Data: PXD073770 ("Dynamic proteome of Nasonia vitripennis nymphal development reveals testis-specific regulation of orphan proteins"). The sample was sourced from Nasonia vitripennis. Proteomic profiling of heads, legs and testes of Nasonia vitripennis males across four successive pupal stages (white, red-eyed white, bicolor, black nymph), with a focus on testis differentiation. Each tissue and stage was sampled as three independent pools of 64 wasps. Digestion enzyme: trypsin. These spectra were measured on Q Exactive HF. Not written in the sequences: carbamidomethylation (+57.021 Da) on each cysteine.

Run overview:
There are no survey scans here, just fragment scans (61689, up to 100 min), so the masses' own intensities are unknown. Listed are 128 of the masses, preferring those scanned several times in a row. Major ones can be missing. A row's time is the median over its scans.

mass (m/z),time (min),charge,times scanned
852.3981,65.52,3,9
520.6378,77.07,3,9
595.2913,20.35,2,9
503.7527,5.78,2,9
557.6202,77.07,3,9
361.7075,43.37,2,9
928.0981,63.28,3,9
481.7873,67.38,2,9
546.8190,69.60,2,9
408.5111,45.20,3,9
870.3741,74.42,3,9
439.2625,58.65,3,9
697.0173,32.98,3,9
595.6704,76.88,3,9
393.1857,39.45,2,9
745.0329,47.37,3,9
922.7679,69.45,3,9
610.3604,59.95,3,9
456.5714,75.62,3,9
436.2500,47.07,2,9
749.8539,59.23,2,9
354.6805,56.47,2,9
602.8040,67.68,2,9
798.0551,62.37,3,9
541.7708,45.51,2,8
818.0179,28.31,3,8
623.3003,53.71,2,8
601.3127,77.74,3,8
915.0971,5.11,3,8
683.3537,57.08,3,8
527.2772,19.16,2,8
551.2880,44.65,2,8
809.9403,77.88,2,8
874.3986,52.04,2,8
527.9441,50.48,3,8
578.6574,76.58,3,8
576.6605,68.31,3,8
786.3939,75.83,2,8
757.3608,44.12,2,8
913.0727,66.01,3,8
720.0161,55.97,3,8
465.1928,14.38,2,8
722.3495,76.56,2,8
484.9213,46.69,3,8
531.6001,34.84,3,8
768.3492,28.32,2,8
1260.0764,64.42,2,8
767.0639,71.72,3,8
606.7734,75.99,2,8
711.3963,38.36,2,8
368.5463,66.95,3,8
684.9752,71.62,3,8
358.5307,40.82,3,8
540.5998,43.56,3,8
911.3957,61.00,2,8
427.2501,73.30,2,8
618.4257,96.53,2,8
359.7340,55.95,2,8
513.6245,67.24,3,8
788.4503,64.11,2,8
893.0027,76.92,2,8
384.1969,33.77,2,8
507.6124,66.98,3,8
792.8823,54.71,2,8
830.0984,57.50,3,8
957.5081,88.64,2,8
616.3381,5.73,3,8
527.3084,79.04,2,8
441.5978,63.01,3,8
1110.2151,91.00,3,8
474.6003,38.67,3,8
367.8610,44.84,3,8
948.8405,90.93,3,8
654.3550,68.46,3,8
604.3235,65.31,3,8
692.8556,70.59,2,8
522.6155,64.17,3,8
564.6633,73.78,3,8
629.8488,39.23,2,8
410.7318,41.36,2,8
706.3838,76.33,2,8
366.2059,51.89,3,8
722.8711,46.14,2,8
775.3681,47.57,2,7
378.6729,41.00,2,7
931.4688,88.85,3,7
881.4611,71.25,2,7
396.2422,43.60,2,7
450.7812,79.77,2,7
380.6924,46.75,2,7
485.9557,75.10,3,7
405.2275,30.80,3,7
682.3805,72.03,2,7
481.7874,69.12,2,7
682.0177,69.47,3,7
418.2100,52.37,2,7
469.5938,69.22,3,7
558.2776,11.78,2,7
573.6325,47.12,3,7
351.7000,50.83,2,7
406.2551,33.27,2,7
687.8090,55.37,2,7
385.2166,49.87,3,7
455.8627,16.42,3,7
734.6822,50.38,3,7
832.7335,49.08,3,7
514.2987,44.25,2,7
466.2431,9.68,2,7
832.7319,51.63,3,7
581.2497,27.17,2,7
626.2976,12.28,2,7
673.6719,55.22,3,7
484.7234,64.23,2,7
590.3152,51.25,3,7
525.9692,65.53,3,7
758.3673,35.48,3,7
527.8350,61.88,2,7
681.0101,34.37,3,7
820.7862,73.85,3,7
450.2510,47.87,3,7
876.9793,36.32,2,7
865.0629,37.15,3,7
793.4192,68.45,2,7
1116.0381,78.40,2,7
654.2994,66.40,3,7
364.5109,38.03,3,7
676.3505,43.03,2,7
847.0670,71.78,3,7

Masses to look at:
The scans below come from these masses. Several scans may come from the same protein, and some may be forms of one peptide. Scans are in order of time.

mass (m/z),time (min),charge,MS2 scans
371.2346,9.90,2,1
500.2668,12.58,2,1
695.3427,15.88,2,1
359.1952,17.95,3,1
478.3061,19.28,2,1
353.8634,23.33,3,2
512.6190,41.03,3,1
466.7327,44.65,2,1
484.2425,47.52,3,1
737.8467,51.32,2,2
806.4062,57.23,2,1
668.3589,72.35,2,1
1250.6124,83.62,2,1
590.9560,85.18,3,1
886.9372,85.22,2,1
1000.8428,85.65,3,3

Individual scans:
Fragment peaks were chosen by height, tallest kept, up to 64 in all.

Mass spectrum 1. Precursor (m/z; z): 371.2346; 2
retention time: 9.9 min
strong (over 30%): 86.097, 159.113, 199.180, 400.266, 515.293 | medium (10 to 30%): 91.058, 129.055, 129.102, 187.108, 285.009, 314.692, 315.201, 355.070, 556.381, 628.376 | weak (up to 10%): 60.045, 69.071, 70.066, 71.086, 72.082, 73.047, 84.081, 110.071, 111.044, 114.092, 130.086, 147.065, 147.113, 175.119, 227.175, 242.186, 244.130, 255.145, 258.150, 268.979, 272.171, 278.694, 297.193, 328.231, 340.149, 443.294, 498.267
Fragment assignments: [(175.119, "y1"), (272.171, "y2"), (515.293, "y5"), (258.150, "y5(2+)"), (628.376, "y6"), (314.692, "y6(2+)"), (227.175, "b2"), (255.145, "y2-NH3"), (498.267, "y5-NH3"), (199.180, "a2"), (159.113, "internal-SV-CO"), (187.108, "internal-SV"), (244.130, "internal-SVG"), (60.045, "immonium S"), (70.066, "immonium P"), (72.082, "immonium V"), (86.097, "immonium L/I")]
Call: LLSVGPR
Estimated confidence: 0.90
Source protein: Activating molecule in BECN1-regulated autophagy protein 1 (A0A7M7HD74)

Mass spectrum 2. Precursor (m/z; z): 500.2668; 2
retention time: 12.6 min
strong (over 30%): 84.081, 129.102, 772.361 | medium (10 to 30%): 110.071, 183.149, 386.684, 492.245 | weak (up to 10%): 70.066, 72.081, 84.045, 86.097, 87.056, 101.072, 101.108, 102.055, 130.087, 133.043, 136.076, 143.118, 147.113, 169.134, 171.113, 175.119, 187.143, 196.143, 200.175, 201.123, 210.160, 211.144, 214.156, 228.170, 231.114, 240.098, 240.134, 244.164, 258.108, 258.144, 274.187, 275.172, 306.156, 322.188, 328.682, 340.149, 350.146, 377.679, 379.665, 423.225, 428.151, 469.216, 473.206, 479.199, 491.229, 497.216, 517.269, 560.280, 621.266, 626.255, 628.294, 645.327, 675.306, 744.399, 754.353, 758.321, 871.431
Fragment assignments: [(147.113, "y1"), (423.225, "y3"), (772.361, "y5"), (386.684, "y5(2+)"), (871.431, "y6"), (228.170, "b2"), (129.102, "y1-H2O"), (130.087, "y1-NH3"), (258.144, "y2-H2O"), (754.353, "y5-H2O"), (377.679, "y5-H2O(2+)"), (210.160, "b2-H2O"), (211.144, "b2-NH3"), (560.280, "b4-NH3"), (101.108, "a1"), (200.175, "a2"), (497.216, "internal-YWF"), (626.255, "internal-YWFE"), (72.081, "immonium V"), (84.045, "immonium E-H2O"), (84.081, "immonium K-NH3"), (102.055, "immonium E"), (136.076, "immonium Y")]
Call: KVYWFEK
Estimated confidence: 0.95
Source protein: Nuclear export mediator factor NEMF homolog (A0A7M7G5S2)

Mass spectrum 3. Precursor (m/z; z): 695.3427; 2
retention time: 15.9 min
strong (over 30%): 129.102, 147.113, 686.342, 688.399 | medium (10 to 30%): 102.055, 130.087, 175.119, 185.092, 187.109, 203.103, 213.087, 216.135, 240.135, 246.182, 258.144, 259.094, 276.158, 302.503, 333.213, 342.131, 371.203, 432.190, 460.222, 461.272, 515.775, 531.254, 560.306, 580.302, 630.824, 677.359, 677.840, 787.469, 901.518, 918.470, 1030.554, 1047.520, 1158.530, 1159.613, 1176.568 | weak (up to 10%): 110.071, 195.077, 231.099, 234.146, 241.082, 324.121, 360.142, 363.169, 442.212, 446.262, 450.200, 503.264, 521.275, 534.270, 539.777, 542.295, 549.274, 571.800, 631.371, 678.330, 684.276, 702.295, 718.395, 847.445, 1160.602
Fragment assignments: [(147.113, "y1"), (276.158, "y2"), (446.262, "y4"), (560.306, "y5"), (688.399, "y6"), (787.469, "y7"), (901.518, "y8"), (1030.554, "y9"), (515.775, "y9(2+)"), (580.302, "y10(2+)"), (630.824, "y11(2+)"), (231.099, "b2"), (360.142, "b3"), (702.295, "b6"), (129.102, "y1-H2O"), (130.087, "y1-NH3"), (258.144, "y2-H2O"), (542.295, "y5-H2O"), (213.087, "b2-H2O"), (342.131, "b3-H2O"), (102.055, "a1"), (203.103, "a2"), (686.342, "prec-H2O(2+)"), (241.082, "internal-EE-H2O"), (259.094, "internal-EE")]
Call: ETEENVKNGIEK
Estimated confidence: 0.90
Source protein: CRAL-TRIO domain-containing protein (A0A7M7QIM4)

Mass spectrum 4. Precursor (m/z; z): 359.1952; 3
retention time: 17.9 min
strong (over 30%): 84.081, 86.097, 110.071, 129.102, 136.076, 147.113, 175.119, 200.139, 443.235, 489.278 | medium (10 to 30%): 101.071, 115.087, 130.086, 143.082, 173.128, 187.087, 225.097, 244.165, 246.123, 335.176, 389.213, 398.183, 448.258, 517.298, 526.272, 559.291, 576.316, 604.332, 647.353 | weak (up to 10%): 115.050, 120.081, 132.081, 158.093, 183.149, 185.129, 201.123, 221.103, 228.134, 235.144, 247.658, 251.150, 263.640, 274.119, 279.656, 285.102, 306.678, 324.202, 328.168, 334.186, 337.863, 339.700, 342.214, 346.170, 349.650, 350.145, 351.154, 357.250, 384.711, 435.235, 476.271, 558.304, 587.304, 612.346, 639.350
Fragment assignments: [(147.113, "y1"), (244.165, "y2"), (357.250, "y3"), (247.658, "y4(2+)"), (339.700, "y6(2+)"), (285.102, "b2"), (398.183, "b3"), (129.102, "y1-H2O"), (130.086, "y1-NH3"), (221.103, "b2-CH4SO"), (334.186, "b3-CH4SO"), (337.863, "prec-CH4SO(3+)"), (435.235, "internal-LPSH"), (84.081, "immonium K-NH3"), (86.097, "immonium L/I"), (110.071, "immonium H")]
Call: HM[+15.9949]LPSHLPK
Estimated confidence: 0.99
Source protein: CRAL-TRIO domain-containing protein (A0A7M7QIM4)

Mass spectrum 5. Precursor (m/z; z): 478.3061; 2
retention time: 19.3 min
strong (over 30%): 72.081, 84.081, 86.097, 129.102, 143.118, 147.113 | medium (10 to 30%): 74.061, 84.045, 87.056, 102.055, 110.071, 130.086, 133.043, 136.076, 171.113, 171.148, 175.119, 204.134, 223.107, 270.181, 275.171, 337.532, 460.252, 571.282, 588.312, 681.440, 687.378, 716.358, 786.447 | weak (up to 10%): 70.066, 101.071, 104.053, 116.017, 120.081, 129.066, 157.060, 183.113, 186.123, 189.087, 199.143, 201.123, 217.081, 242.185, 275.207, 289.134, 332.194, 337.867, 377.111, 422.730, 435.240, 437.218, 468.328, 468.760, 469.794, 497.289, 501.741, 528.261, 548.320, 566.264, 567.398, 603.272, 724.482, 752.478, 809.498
Fragment assignments: [(147.113, "y1"), (204.134, "y2"), (275.171, "y3"), (468.328, "b4"), (567.398, "b5"), (681.440, "b6"), (752.478, "b7"), (809.498, "b8"), (129.102, "y1-H2O"), (130.086, "y1-NH3"), (186.123, "y2-H2O"), (724.482, "a7"), (469.794, "prec-NH3(2+)"), (72.081, "immonium V"), (84.081, "immonium K-NH3"), (86.097, "immonium L/I"), (87.056, "immonium N")]
Call: RVLVVNAGK
Estimated confidence: 0.99
Source protein: CRAL-TRIO domain-containing protein (A0A7M7QIM4)
Further peaks fit a co-eluting peptide: GIVVQQGGAK, charge 2, m/z 478.78; its peaks: b2 171.113, b3 270.181, y4 332.194, y5 460.252, y6 588.312, y7 687.378, y8 786.447

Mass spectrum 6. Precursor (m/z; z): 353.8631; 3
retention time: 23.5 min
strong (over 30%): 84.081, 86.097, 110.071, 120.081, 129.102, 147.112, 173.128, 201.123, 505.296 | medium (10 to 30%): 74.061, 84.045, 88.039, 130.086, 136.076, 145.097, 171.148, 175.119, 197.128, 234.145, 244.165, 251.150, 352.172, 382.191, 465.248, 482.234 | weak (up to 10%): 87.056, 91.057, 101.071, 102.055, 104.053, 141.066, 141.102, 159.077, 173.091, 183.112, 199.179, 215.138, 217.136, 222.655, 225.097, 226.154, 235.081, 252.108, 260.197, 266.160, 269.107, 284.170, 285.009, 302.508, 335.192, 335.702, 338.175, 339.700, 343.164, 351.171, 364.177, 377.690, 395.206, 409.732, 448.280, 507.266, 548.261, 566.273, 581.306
Compared with scan 4, this peptide measures about 16.00 Da lighter. The peaks in common include scan 4's y1, y2 and y6(2+). Shifted by that mass: scan 4's b2 to 269.107, b3 to 382.191.
Fragment assignments: [(147.112, "y1"), (74.061, "y1(2+)"), (244.165, "y2"), (339.700, "y6(2+)"), (269.107, "b2"), (382.191, "b3"), (566.273, "b5"), (352.172, "b6(2+)"), (129.102, "y1-H2O"), (130.086, "y1-NH3"), (226.154, "y2-H2O"), (364.177, "b3-H2O"), (548.261, "b5-H2O"), (343.164, "b6-H2O(2+)"), (84.081, "immonium K-NH3"), (86.097, "immonium L/I"), (104.053, "immonium M"), (110.071, "immonium H")]
Call: HMLPSHLPK
Estimated confidence: 0.99
Source protein: CRAL-TRIO domain-containing protein (A0A7M7QIM4)

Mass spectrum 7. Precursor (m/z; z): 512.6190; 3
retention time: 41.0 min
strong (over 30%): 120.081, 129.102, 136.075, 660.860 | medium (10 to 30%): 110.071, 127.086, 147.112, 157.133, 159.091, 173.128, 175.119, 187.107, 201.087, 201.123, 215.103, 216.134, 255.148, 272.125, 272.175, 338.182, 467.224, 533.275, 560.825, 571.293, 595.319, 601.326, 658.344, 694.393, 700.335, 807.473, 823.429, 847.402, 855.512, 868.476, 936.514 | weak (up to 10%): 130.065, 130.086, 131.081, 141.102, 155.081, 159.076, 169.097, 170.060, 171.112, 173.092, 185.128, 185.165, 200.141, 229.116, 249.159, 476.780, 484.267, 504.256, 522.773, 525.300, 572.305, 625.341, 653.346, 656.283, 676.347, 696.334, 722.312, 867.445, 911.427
Fragment assignments: [(175.119, "y1"), (338.182, "y2"), (467.224, "y3"), (595.319, "y4"), (694.393, "y5"), (807.473, "y6"), (936.514, "y7"), (525.300, "y8(2+)"), (560.825, "y9(2+)"), (625.341, "y10(2+)"), (660.860, "y11(2+)"), (216.134, "b2"), (272.125, "internal-AEA"), (136.075, "immonium Y")]
Call: SKAEALELVKEYR
Estimated confidence: 0.99
Source protein: Peptidyl-prolyl cis-trans isomerase (100113537, A0A7M7R1T5)

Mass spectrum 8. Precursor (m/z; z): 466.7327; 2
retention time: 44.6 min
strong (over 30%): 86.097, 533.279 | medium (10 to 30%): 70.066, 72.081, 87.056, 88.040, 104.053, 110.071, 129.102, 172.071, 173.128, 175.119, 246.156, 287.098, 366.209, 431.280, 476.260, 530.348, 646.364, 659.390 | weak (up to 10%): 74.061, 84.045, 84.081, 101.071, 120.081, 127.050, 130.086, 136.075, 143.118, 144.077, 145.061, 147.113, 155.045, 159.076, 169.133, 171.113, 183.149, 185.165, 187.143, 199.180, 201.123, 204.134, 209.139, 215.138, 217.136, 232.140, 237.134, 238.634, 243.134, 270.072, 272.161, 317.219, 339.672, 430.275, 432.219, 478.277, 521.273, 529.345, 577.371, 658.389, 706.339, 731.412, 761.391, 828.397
Fragment assignments: [(175.119, "y1"), (232.140, "y2"), (476.260, "y4"), (238.634, "y4(2+)"), (533.279, "y5"), (646.364, "y6"), (761.391, "y7"), (172.071, "b2"), (287.098, "b3"), (155.045, "b2-NH3"), (270.072, "b3-NH3"), (87.056, "a1"), (144.077, "a2"), (143.118, "internal-LG-CO"), (171.113, "internal-LG"), (70.066, "immonium P"), (86.097, "immonium L/I"), (88.040, "immonium D"), (120.081, "immonium F")]
Call: NGDLGPFGR
Estimated confidence: 0.99
Source protein: Peptidyl-prolyl cis-trans isomerase (100113537, A0A7M7R1T5)

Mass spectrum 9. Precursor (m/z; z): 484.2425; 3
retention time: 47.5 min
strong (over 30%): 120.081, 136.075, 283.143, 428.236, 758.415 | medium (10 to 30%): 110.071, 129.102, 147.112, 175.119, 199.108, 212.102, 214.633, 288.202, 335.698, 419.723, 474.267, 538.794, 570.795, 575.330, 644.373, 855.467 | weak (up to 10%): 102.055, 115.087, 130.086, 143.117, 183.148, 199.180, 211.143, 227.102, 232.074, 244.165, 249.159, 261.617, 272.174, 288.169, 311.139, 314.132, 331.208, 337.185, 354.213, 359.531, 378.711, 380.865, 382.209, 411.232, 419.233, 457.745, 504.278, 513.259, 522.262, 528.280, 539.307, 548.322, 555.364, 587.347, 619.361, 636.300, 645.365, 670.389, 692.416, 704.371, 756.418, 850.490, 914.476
Fragment assignments: [(175.119, "y1"), (288.202, "y2"), (548.322, "y4"), (619.361, "y5"), (756.418, "y6"), (378.711, "y6(2+)"), (457.745, "y8(2+)"), (570.795, "y10(2+)"), (380.865, "y10(3+)"), (311.139, "b2"), (555.364, "y5-CH4SO"), (692.416, "y6-CH4SO"), (850.490, "y8-CH4SO"), (513.259, "y9-H2O(2+)"), (538.794, "y10-CH4SO(2+)"), (283.143, "a2"), (314.132, "internal-PES"), (102.055, "immonium E"), (110.071, "immonium H"), (120.081, "immonium F"), (136.075, "immonium Y")]
Call: FYPESAHALM[+15.9949]LR
Estimated confidence: 0.99
Source protein: CRAL-TRIO domain-containing protein (A0A7M7QIM4)

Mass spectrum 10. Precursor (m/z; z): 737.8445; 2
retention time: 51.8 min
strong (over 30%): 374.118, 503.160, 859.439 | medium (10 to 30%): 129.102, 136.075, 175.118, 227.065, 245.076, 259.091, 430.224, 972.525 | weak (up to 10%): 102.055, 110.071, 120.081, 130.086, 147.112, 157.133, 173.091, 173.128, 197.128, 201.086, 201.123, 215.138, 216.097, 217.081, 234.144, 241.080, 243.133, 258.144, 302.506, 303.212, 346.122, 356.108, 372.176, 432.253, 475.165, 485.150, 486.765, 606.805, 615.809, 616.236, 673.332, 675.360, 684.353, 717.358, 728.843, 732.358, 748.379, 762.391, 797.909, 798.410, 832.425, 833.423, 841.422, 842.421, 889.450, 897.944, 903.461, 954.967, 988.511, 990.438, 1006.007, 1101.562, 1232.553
Fragment assignments: [(175.118, "y1"), (303.212, "y2"), (432.253, "y3"), (675.360, "y5"), (762.391, "y6"), (859.439, "y7"), (430.224, "y7(2+)"), (972.525, "y8"), (486.765, "y8(2+)"), (1101.562, "y9"), (615.809, "y10(2+)"), (245.076, "b2"), (374.118, "b3"), (503.160, "b4"), (616.236, "b5"), (841.422, "y7-H2O"), (842.421, "y7-NH3"), (606.805, "y10-H2O(2+)"), (227.065, "b2-H2O"), (356.108, "b3-H2O"), (485.150, "b4-H2O"), (102.055, "a1"), (217.081, "a2"), (346.122, "a3"), (475.165, "a4"), (728.843, "prec-H2O(2+)"), (215.138, "internal-EL-CO"), (241.080, "internal-EE-H2O"), (243.133, "internal-EL"), (258.144, "internal-EK"), (259.091, "internal-EE"), (372.176, "internal-EEL")]
Call: [+42.0106]-SDEELPSGWEKR
Estimated confidence: 0.99
Source protein: Peptidyl-prolyl cis-trans isomerase (100113537, A0A7M7R1T5)

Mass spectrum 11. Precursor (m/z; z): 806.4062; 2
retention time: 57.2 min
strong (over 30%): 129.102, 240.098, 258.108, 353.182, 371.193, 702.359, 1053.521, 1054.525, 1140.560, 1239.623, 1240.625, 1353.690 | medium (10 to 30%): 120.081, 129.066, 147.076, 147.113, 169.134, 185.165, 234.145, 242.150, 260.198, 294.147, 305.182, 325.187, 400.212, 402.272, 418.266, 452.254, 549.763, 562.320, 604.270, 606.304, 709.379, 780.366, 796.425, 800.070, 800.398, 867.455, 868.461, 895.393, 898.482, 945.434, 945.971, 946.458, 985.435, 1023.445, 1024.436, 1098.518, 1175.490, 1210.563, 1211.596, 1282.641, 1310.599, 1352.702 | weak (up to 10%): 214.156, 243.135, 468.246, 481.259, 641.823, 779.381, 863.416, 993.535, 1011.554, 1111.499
Fragment assignments: [(147.113, "y1"), (234.145, "y2"), (305.182, "y3"), (418.266, "y4"), (562.320, "y6"), (796.425, "y8"), (867.455, "y9"), (1053.521, "y11"), (1140.560, "y12"), (1239.623, "y13"), (1352.702, "y14"), (258.108, "b2"), (371.193, "b3"), (129.102, "y1-H2O"), (240.098, "b2-H2O"), (353.182, "b3-H2O"), (452.254, "b4-H2O"), (214.156, "internal-QI-CO"), (242.150, "internal-QI"), (120.081, "immonium F"), (868.461, "y9 iso1"), (1054.525, "y11 iso1"), (1240.625, "y13 iso1")]
Call: EQIVSGEASFGSLASK at M+2
Estimated confidence: 0.99
Source protein: Peptidyl-prolyl cis-trans isomerase (100113537, A0A7M7R1T5)

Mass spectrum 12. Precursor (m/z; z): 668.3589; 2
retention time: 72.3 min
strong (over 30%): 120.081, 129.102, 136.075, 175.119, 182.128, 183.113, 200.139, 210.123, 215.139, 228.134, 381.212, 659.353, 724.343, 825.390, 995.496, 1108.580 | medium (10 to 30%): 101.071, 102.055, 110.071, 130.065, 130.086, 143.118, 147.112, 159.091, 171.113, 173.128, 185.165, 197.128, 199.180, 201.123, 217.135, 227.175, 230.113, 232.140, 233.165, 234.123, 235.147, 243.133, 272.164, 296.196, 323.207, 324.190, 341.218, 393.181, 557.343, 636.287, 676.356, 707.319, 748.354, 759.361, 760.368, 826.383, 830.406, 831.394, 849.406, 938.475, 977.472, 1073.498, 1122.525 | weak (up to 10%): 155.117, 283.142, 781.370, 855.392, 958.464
Fragment assignments: [(175.119, "y1"), (724.343, "y6"), (825.390, "y7"), (938.475, "y8"), (995.496, "y9"), (1108.580, "y10"), (228.134, "b2"), (341.218, "b3"), (707.319, "y6-NH3"), (210.123, "b2-H2O"), (323.207, "b3-H2O"), (324.190, "b3-NH3"), (381.212, "b4-NH3"), (101.071, "a1"), (200.139, "a2"), (659.353, "prec-H2O(2+)"), (143.118, "internal-LG-CO"), (171.113, "internal-LG"), (197.128, "internal-LT-H2O"), (215.139, "internal-LT"), (120.081, "immonium F")]
Call: QVLGLTPSFSMR
Estimated confidence: 0.99
Source protein: CRAL-TRIO domain-containing protein (A0A7M7QIM4)

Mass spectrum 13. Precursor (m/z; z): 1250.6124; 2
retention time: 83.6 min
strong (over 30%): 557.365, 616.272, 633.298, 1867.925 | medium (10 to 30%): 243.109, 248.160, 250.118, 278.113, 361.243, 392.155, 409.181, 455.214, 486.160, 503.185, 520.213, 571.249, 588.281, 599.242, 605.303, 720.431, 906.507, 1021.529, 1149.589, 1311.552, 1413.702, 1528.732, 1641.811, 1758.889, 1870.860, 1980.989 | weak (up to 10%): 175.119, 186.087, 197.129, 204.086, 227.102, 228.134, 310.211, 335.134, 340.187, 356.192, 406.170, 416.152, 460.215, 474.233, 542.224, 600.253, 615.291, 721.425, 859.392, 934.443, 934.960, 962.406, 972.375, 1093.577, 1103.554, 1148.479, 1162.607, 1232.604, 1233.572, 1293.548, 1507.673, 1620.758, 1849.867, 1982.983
Fragment assignments: [(248.160, "y2"), (361.243, "y3"), (557.365, "y5"), (720.431, "y6"), (906.507, "y7"), (1021.529, "y8"), (1149.589, "y10"), (1413.702, "y12"), (1528.732, "y13"), (1641.811, "y14"), (1980.989, "y17"), (278.113, "b2"), (335.134, "b3"), (392.155, "b4"), (520.213, "b5"), (633.298, "b6"), (859.392, "b8"), (503.185, "b5-NH3"), (615.291, "b6-H2O"), (616.272, "b6-NH3"), (250.118, "a2"), (605.303, "a6"), (186.087, "internal-GQ"), (197.129, "internal-PV"), (227.102, "internal-PE"), (243.109, "internal-GGQ"), (310.211, "internal-PVI"), (340.187, "internal-LPE"), (356.192, "internal-GGQL"), (406.170, "internal-YGGQ"), (455.214, "internal-PEID")]
Call: NYGGQLPEIDYTGADWYPVITK
Estimated confidence: 0.90
Source protein: CRAL-TRIO domain-containing protein (A0A7M7QIM4)

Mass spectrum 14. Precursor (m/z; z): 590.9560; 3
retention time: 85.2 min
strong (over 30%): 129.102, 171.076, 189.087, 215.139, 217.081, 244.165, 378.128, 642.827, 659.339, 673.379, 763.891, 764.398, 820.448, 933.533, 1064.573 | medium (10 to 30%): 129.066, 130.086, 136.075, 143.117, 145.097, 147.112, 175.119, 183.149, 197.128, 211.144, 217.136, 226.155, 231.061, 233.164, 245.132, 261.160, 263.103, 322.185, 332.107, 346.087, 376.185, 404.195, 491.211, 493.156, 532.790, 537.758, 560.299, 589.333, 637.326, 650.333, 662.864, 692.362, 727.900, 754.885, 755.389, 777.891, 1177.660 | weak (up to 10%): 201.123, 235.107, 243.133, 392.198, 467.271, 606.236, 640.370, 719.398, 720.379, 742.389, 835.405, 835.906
Fragment assignments: [(147.112, "y1"), (404.195, "y3"), (560.299, "y4"), (673.379, "y5"), (820.448, "y6"), (933.533, "y7"), (467.271, "y7(2+)"), (1064.573, "y8"), (532.790, "y8(2+)"), (1177.660, "y9"), (589.333, "y9(2+)"), (662.864, "y10(2+)"), (720.379, "y11(2+)"), (777.891, "y12(2+)"), (835.405, "y13(2+)"), (217.081, "b2"), (332.107, "b3"), (129.102, "y1-H2O"), (130.086, "y1-NH3"), (189.087, "a2"), (346.087, "internal-DDD"), (376.185, "internal-DFL"), (378.128, "internal-DDF"), (392.198, "internal-FLM"), (491.211, "internal-DDFL"), (493.156, "internal-DDDF"), (835.906, "y13(2+) iso1")]
Call: TDDDFLMIFLRPCK
Estimated confidence: 0.98
Source protein: CRAL-TRIO domain-containing protein (A0A7M7QIM4)

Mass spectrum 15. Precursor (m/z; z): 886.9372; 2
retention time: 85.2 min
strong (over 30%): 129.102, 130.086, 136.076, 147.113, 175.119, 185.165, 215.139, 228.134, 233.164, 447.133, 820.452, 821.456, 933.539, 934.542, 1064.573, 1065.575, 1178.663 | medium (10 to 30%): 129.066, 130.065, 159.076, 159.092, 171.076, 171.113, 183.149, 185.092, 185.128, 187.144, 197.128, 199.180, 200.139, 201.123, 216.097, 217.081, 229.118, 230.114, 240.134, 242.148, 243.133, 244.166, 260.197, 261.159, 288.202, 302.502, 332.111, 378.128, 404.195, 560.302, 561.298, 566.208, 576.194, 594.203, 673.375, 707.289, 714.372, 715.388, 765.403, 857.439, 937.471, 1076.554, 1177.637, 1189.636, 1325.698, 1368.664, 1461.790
Fragment assignments: [(147.113, "y1"), (404.195, "y3"), (560.302, "y4"), (673.375, "y5"), (820.452, "y6"), (933.539, "y7"), (1064.573, "y8"), (1177.637, "y9"), (217.081, "b2"), (332.111, "b3"), (447.133, "b4"), (594.203, "b5"), (707.289, "b6"), (129.102, "y1-H2O"), (130.086, "y1-NH3"), (576.194, "b5-H2O"), (566.208, "a5"), (378.128, "internal-DDF"), (821.456, "y6 iso1"), (934.542, "y7 iso1"), (1065.575, "y8 iso1")]
Call: TDDDFLMIFLRPCK at M+2
Estimated confidence: 0.99
Source protein: CRAL-TRIO domain-containing protein (A0A7M7QIM4)

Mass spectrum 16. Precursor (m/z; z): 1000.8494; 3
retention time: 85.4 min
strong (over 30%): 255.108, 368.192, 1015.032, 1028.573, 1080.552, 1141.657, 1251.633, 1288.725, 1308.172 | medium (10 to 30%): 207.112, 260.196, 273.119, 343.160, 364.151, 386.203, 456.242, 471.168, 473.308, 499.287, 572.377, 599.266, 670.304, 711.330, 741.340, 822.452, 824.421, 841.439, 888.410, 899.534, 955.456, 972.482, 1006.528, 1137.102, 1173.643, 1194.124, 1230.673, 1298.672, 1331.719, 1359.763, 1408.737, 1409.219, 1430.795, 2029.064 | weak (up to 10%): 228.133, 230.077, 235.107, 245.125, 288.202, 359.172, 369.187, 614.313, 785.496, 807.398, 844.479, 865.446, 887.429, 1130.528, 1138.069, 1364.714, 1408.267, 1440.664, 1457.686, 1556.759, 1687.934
Fragment assignments: [(260.196, "y2"), (473.308, "y4"), (572.377, "y5"), (899.534, "y8"), (1028.573, "y9"), (1141.657, "y10"), (1288.725, "y11"), (1359.763, "y12"), (1430.795, "y13"), (1687.934, "y15"), (844.479, "y15(2+)"), (2029.064, "y18"), (1015.032, "y18(2+)"), (1080.552, "y19(2+)"), (1137.102, "y20(2+)"), (1194.124, "y21(2+)"), (1251.633, "y22(2+)"), (1308.172, "y23(2+)"), (1364.714, "y24(2+)"), (273.119, "b3"), (386.203, "b4"), (499.287, "b5"), (614.313, "b6"), (841.439, "b8"), (972.482, "b9"), (1006.528, "y18-NH3(2+)"), (255.108, "b3-H2O"), (368.192, "b4-H2O"), (711.330, "b7-NH3"), (824.421, "b8-NH3"), (955.456, "b9-NH3"), (245.125, "a3"), (228.133, "internal-NL"), (230.077, "internal-DN"), (343.160, "internal-LDN"), (359.172, "internal-NLM"), (456.242, "internal-LLDN"), (471.168, "internal-PEDE"), (599.266, "internal-PEDEK"), (670.304, "internal-PEDEKA")]
Call: NASLLDNLMPEDEKAAFLENNVVNVLK
Estimated confidence: 0.99
Source protein: CRAL-TRIO domain-containing protein (A0A7M7QIM4)

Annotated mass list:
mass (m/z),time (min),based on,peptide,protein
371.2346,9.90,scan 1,LLSVGPR,Activating molecule in BECN1-regulated autophagy protein 1 (A0A7M7HD74)
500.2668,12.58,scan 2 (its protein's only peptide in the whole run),KVYWFEK,Nuclear export mediator factor NEMF homolog (A0A7M7G5S2) (rests on one peptide)
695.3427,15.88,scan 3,ETEENVKNGIEK,CRAL-TRIO domain-containing protein (A0A7M7QIM4)
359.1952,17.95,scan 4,HM[+15.9949]LPSHLPK,CRAL-TRIO domain-containing protein (A0A7M7QIM4)
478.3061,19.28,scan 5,RVLVVNAGK,CRAL-TRIO domain-containing protein (A0A7M7QIM4)
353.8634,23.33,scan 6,HMLPSHLPK,CRAL-TRIO domain-containing protein (A0A7M7QIM4)
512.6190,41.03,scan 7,SKAEALELVKEYR,Peptidyl-prolyl cis-trans isomerase (A0A7M7R1T5)
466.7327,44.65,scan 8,NGDLGPFGR,Peptidyl-prolyl cis-trans isomerase (A0A7M7R1T5)
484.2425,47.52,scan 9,FYPESAHALM[+15.9949]LR,CRAL-TRIO domain-containing protein (A0A7M7QIM4)
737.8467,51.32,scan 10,[+42.0106]-SDEELPSGWEKR,Peptidyl-prolyl cis-trans isomerase (A0A7M7R1T5)
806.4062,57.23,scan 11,EQIVSGEASFGSLASK at M+2,Peptidyl-prolyl cis-trans isomerase (A0A7M7R1T5)
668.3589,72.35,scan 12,QVLGLTPSFSMR,CRAL-TRIO domain-containing protein (A0A7M7QIM4)
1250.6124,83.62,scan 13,NYGGQLPEIDYTGADWYPVITK,CRAL-TRIO domain-containing protein (A0A7M7QIM4)
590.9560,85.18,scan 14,TDDDFLMIFLRPCK,CRAL-TRIO domain-containing protein (A0A7M7QIM4)
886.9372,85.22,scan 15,TDDDFLMIFLRPCK at M+2,CRAL-TRIO domain-containing protein (A0A7M7QIM4)
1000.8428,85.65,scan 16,NASLLDNLMPEDEKAAFLENNVVNVLK,CRAL-TRIO domain-containing protein (A0A7M7QIM4)

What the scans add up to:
- Scans 3, 4, 5, 6, 9, 12, 13, 14, 15 and 16: 8 peptides of CRAL-TRIO domain-containing protein (A0A7M7QIM4). These scans cover residues 25-36, 51-76, 84-110, 118-126, 173-184 and 241-271 of its 288 residues.
- Scans 7, 8, 10 and 11: 4 peptides of Peptidyl-prolyl cis-trans isomerase (100113537, A0A7M7R1T5). These scans cover residues 2-13, 80-108 and 118-126 of its 162 residues.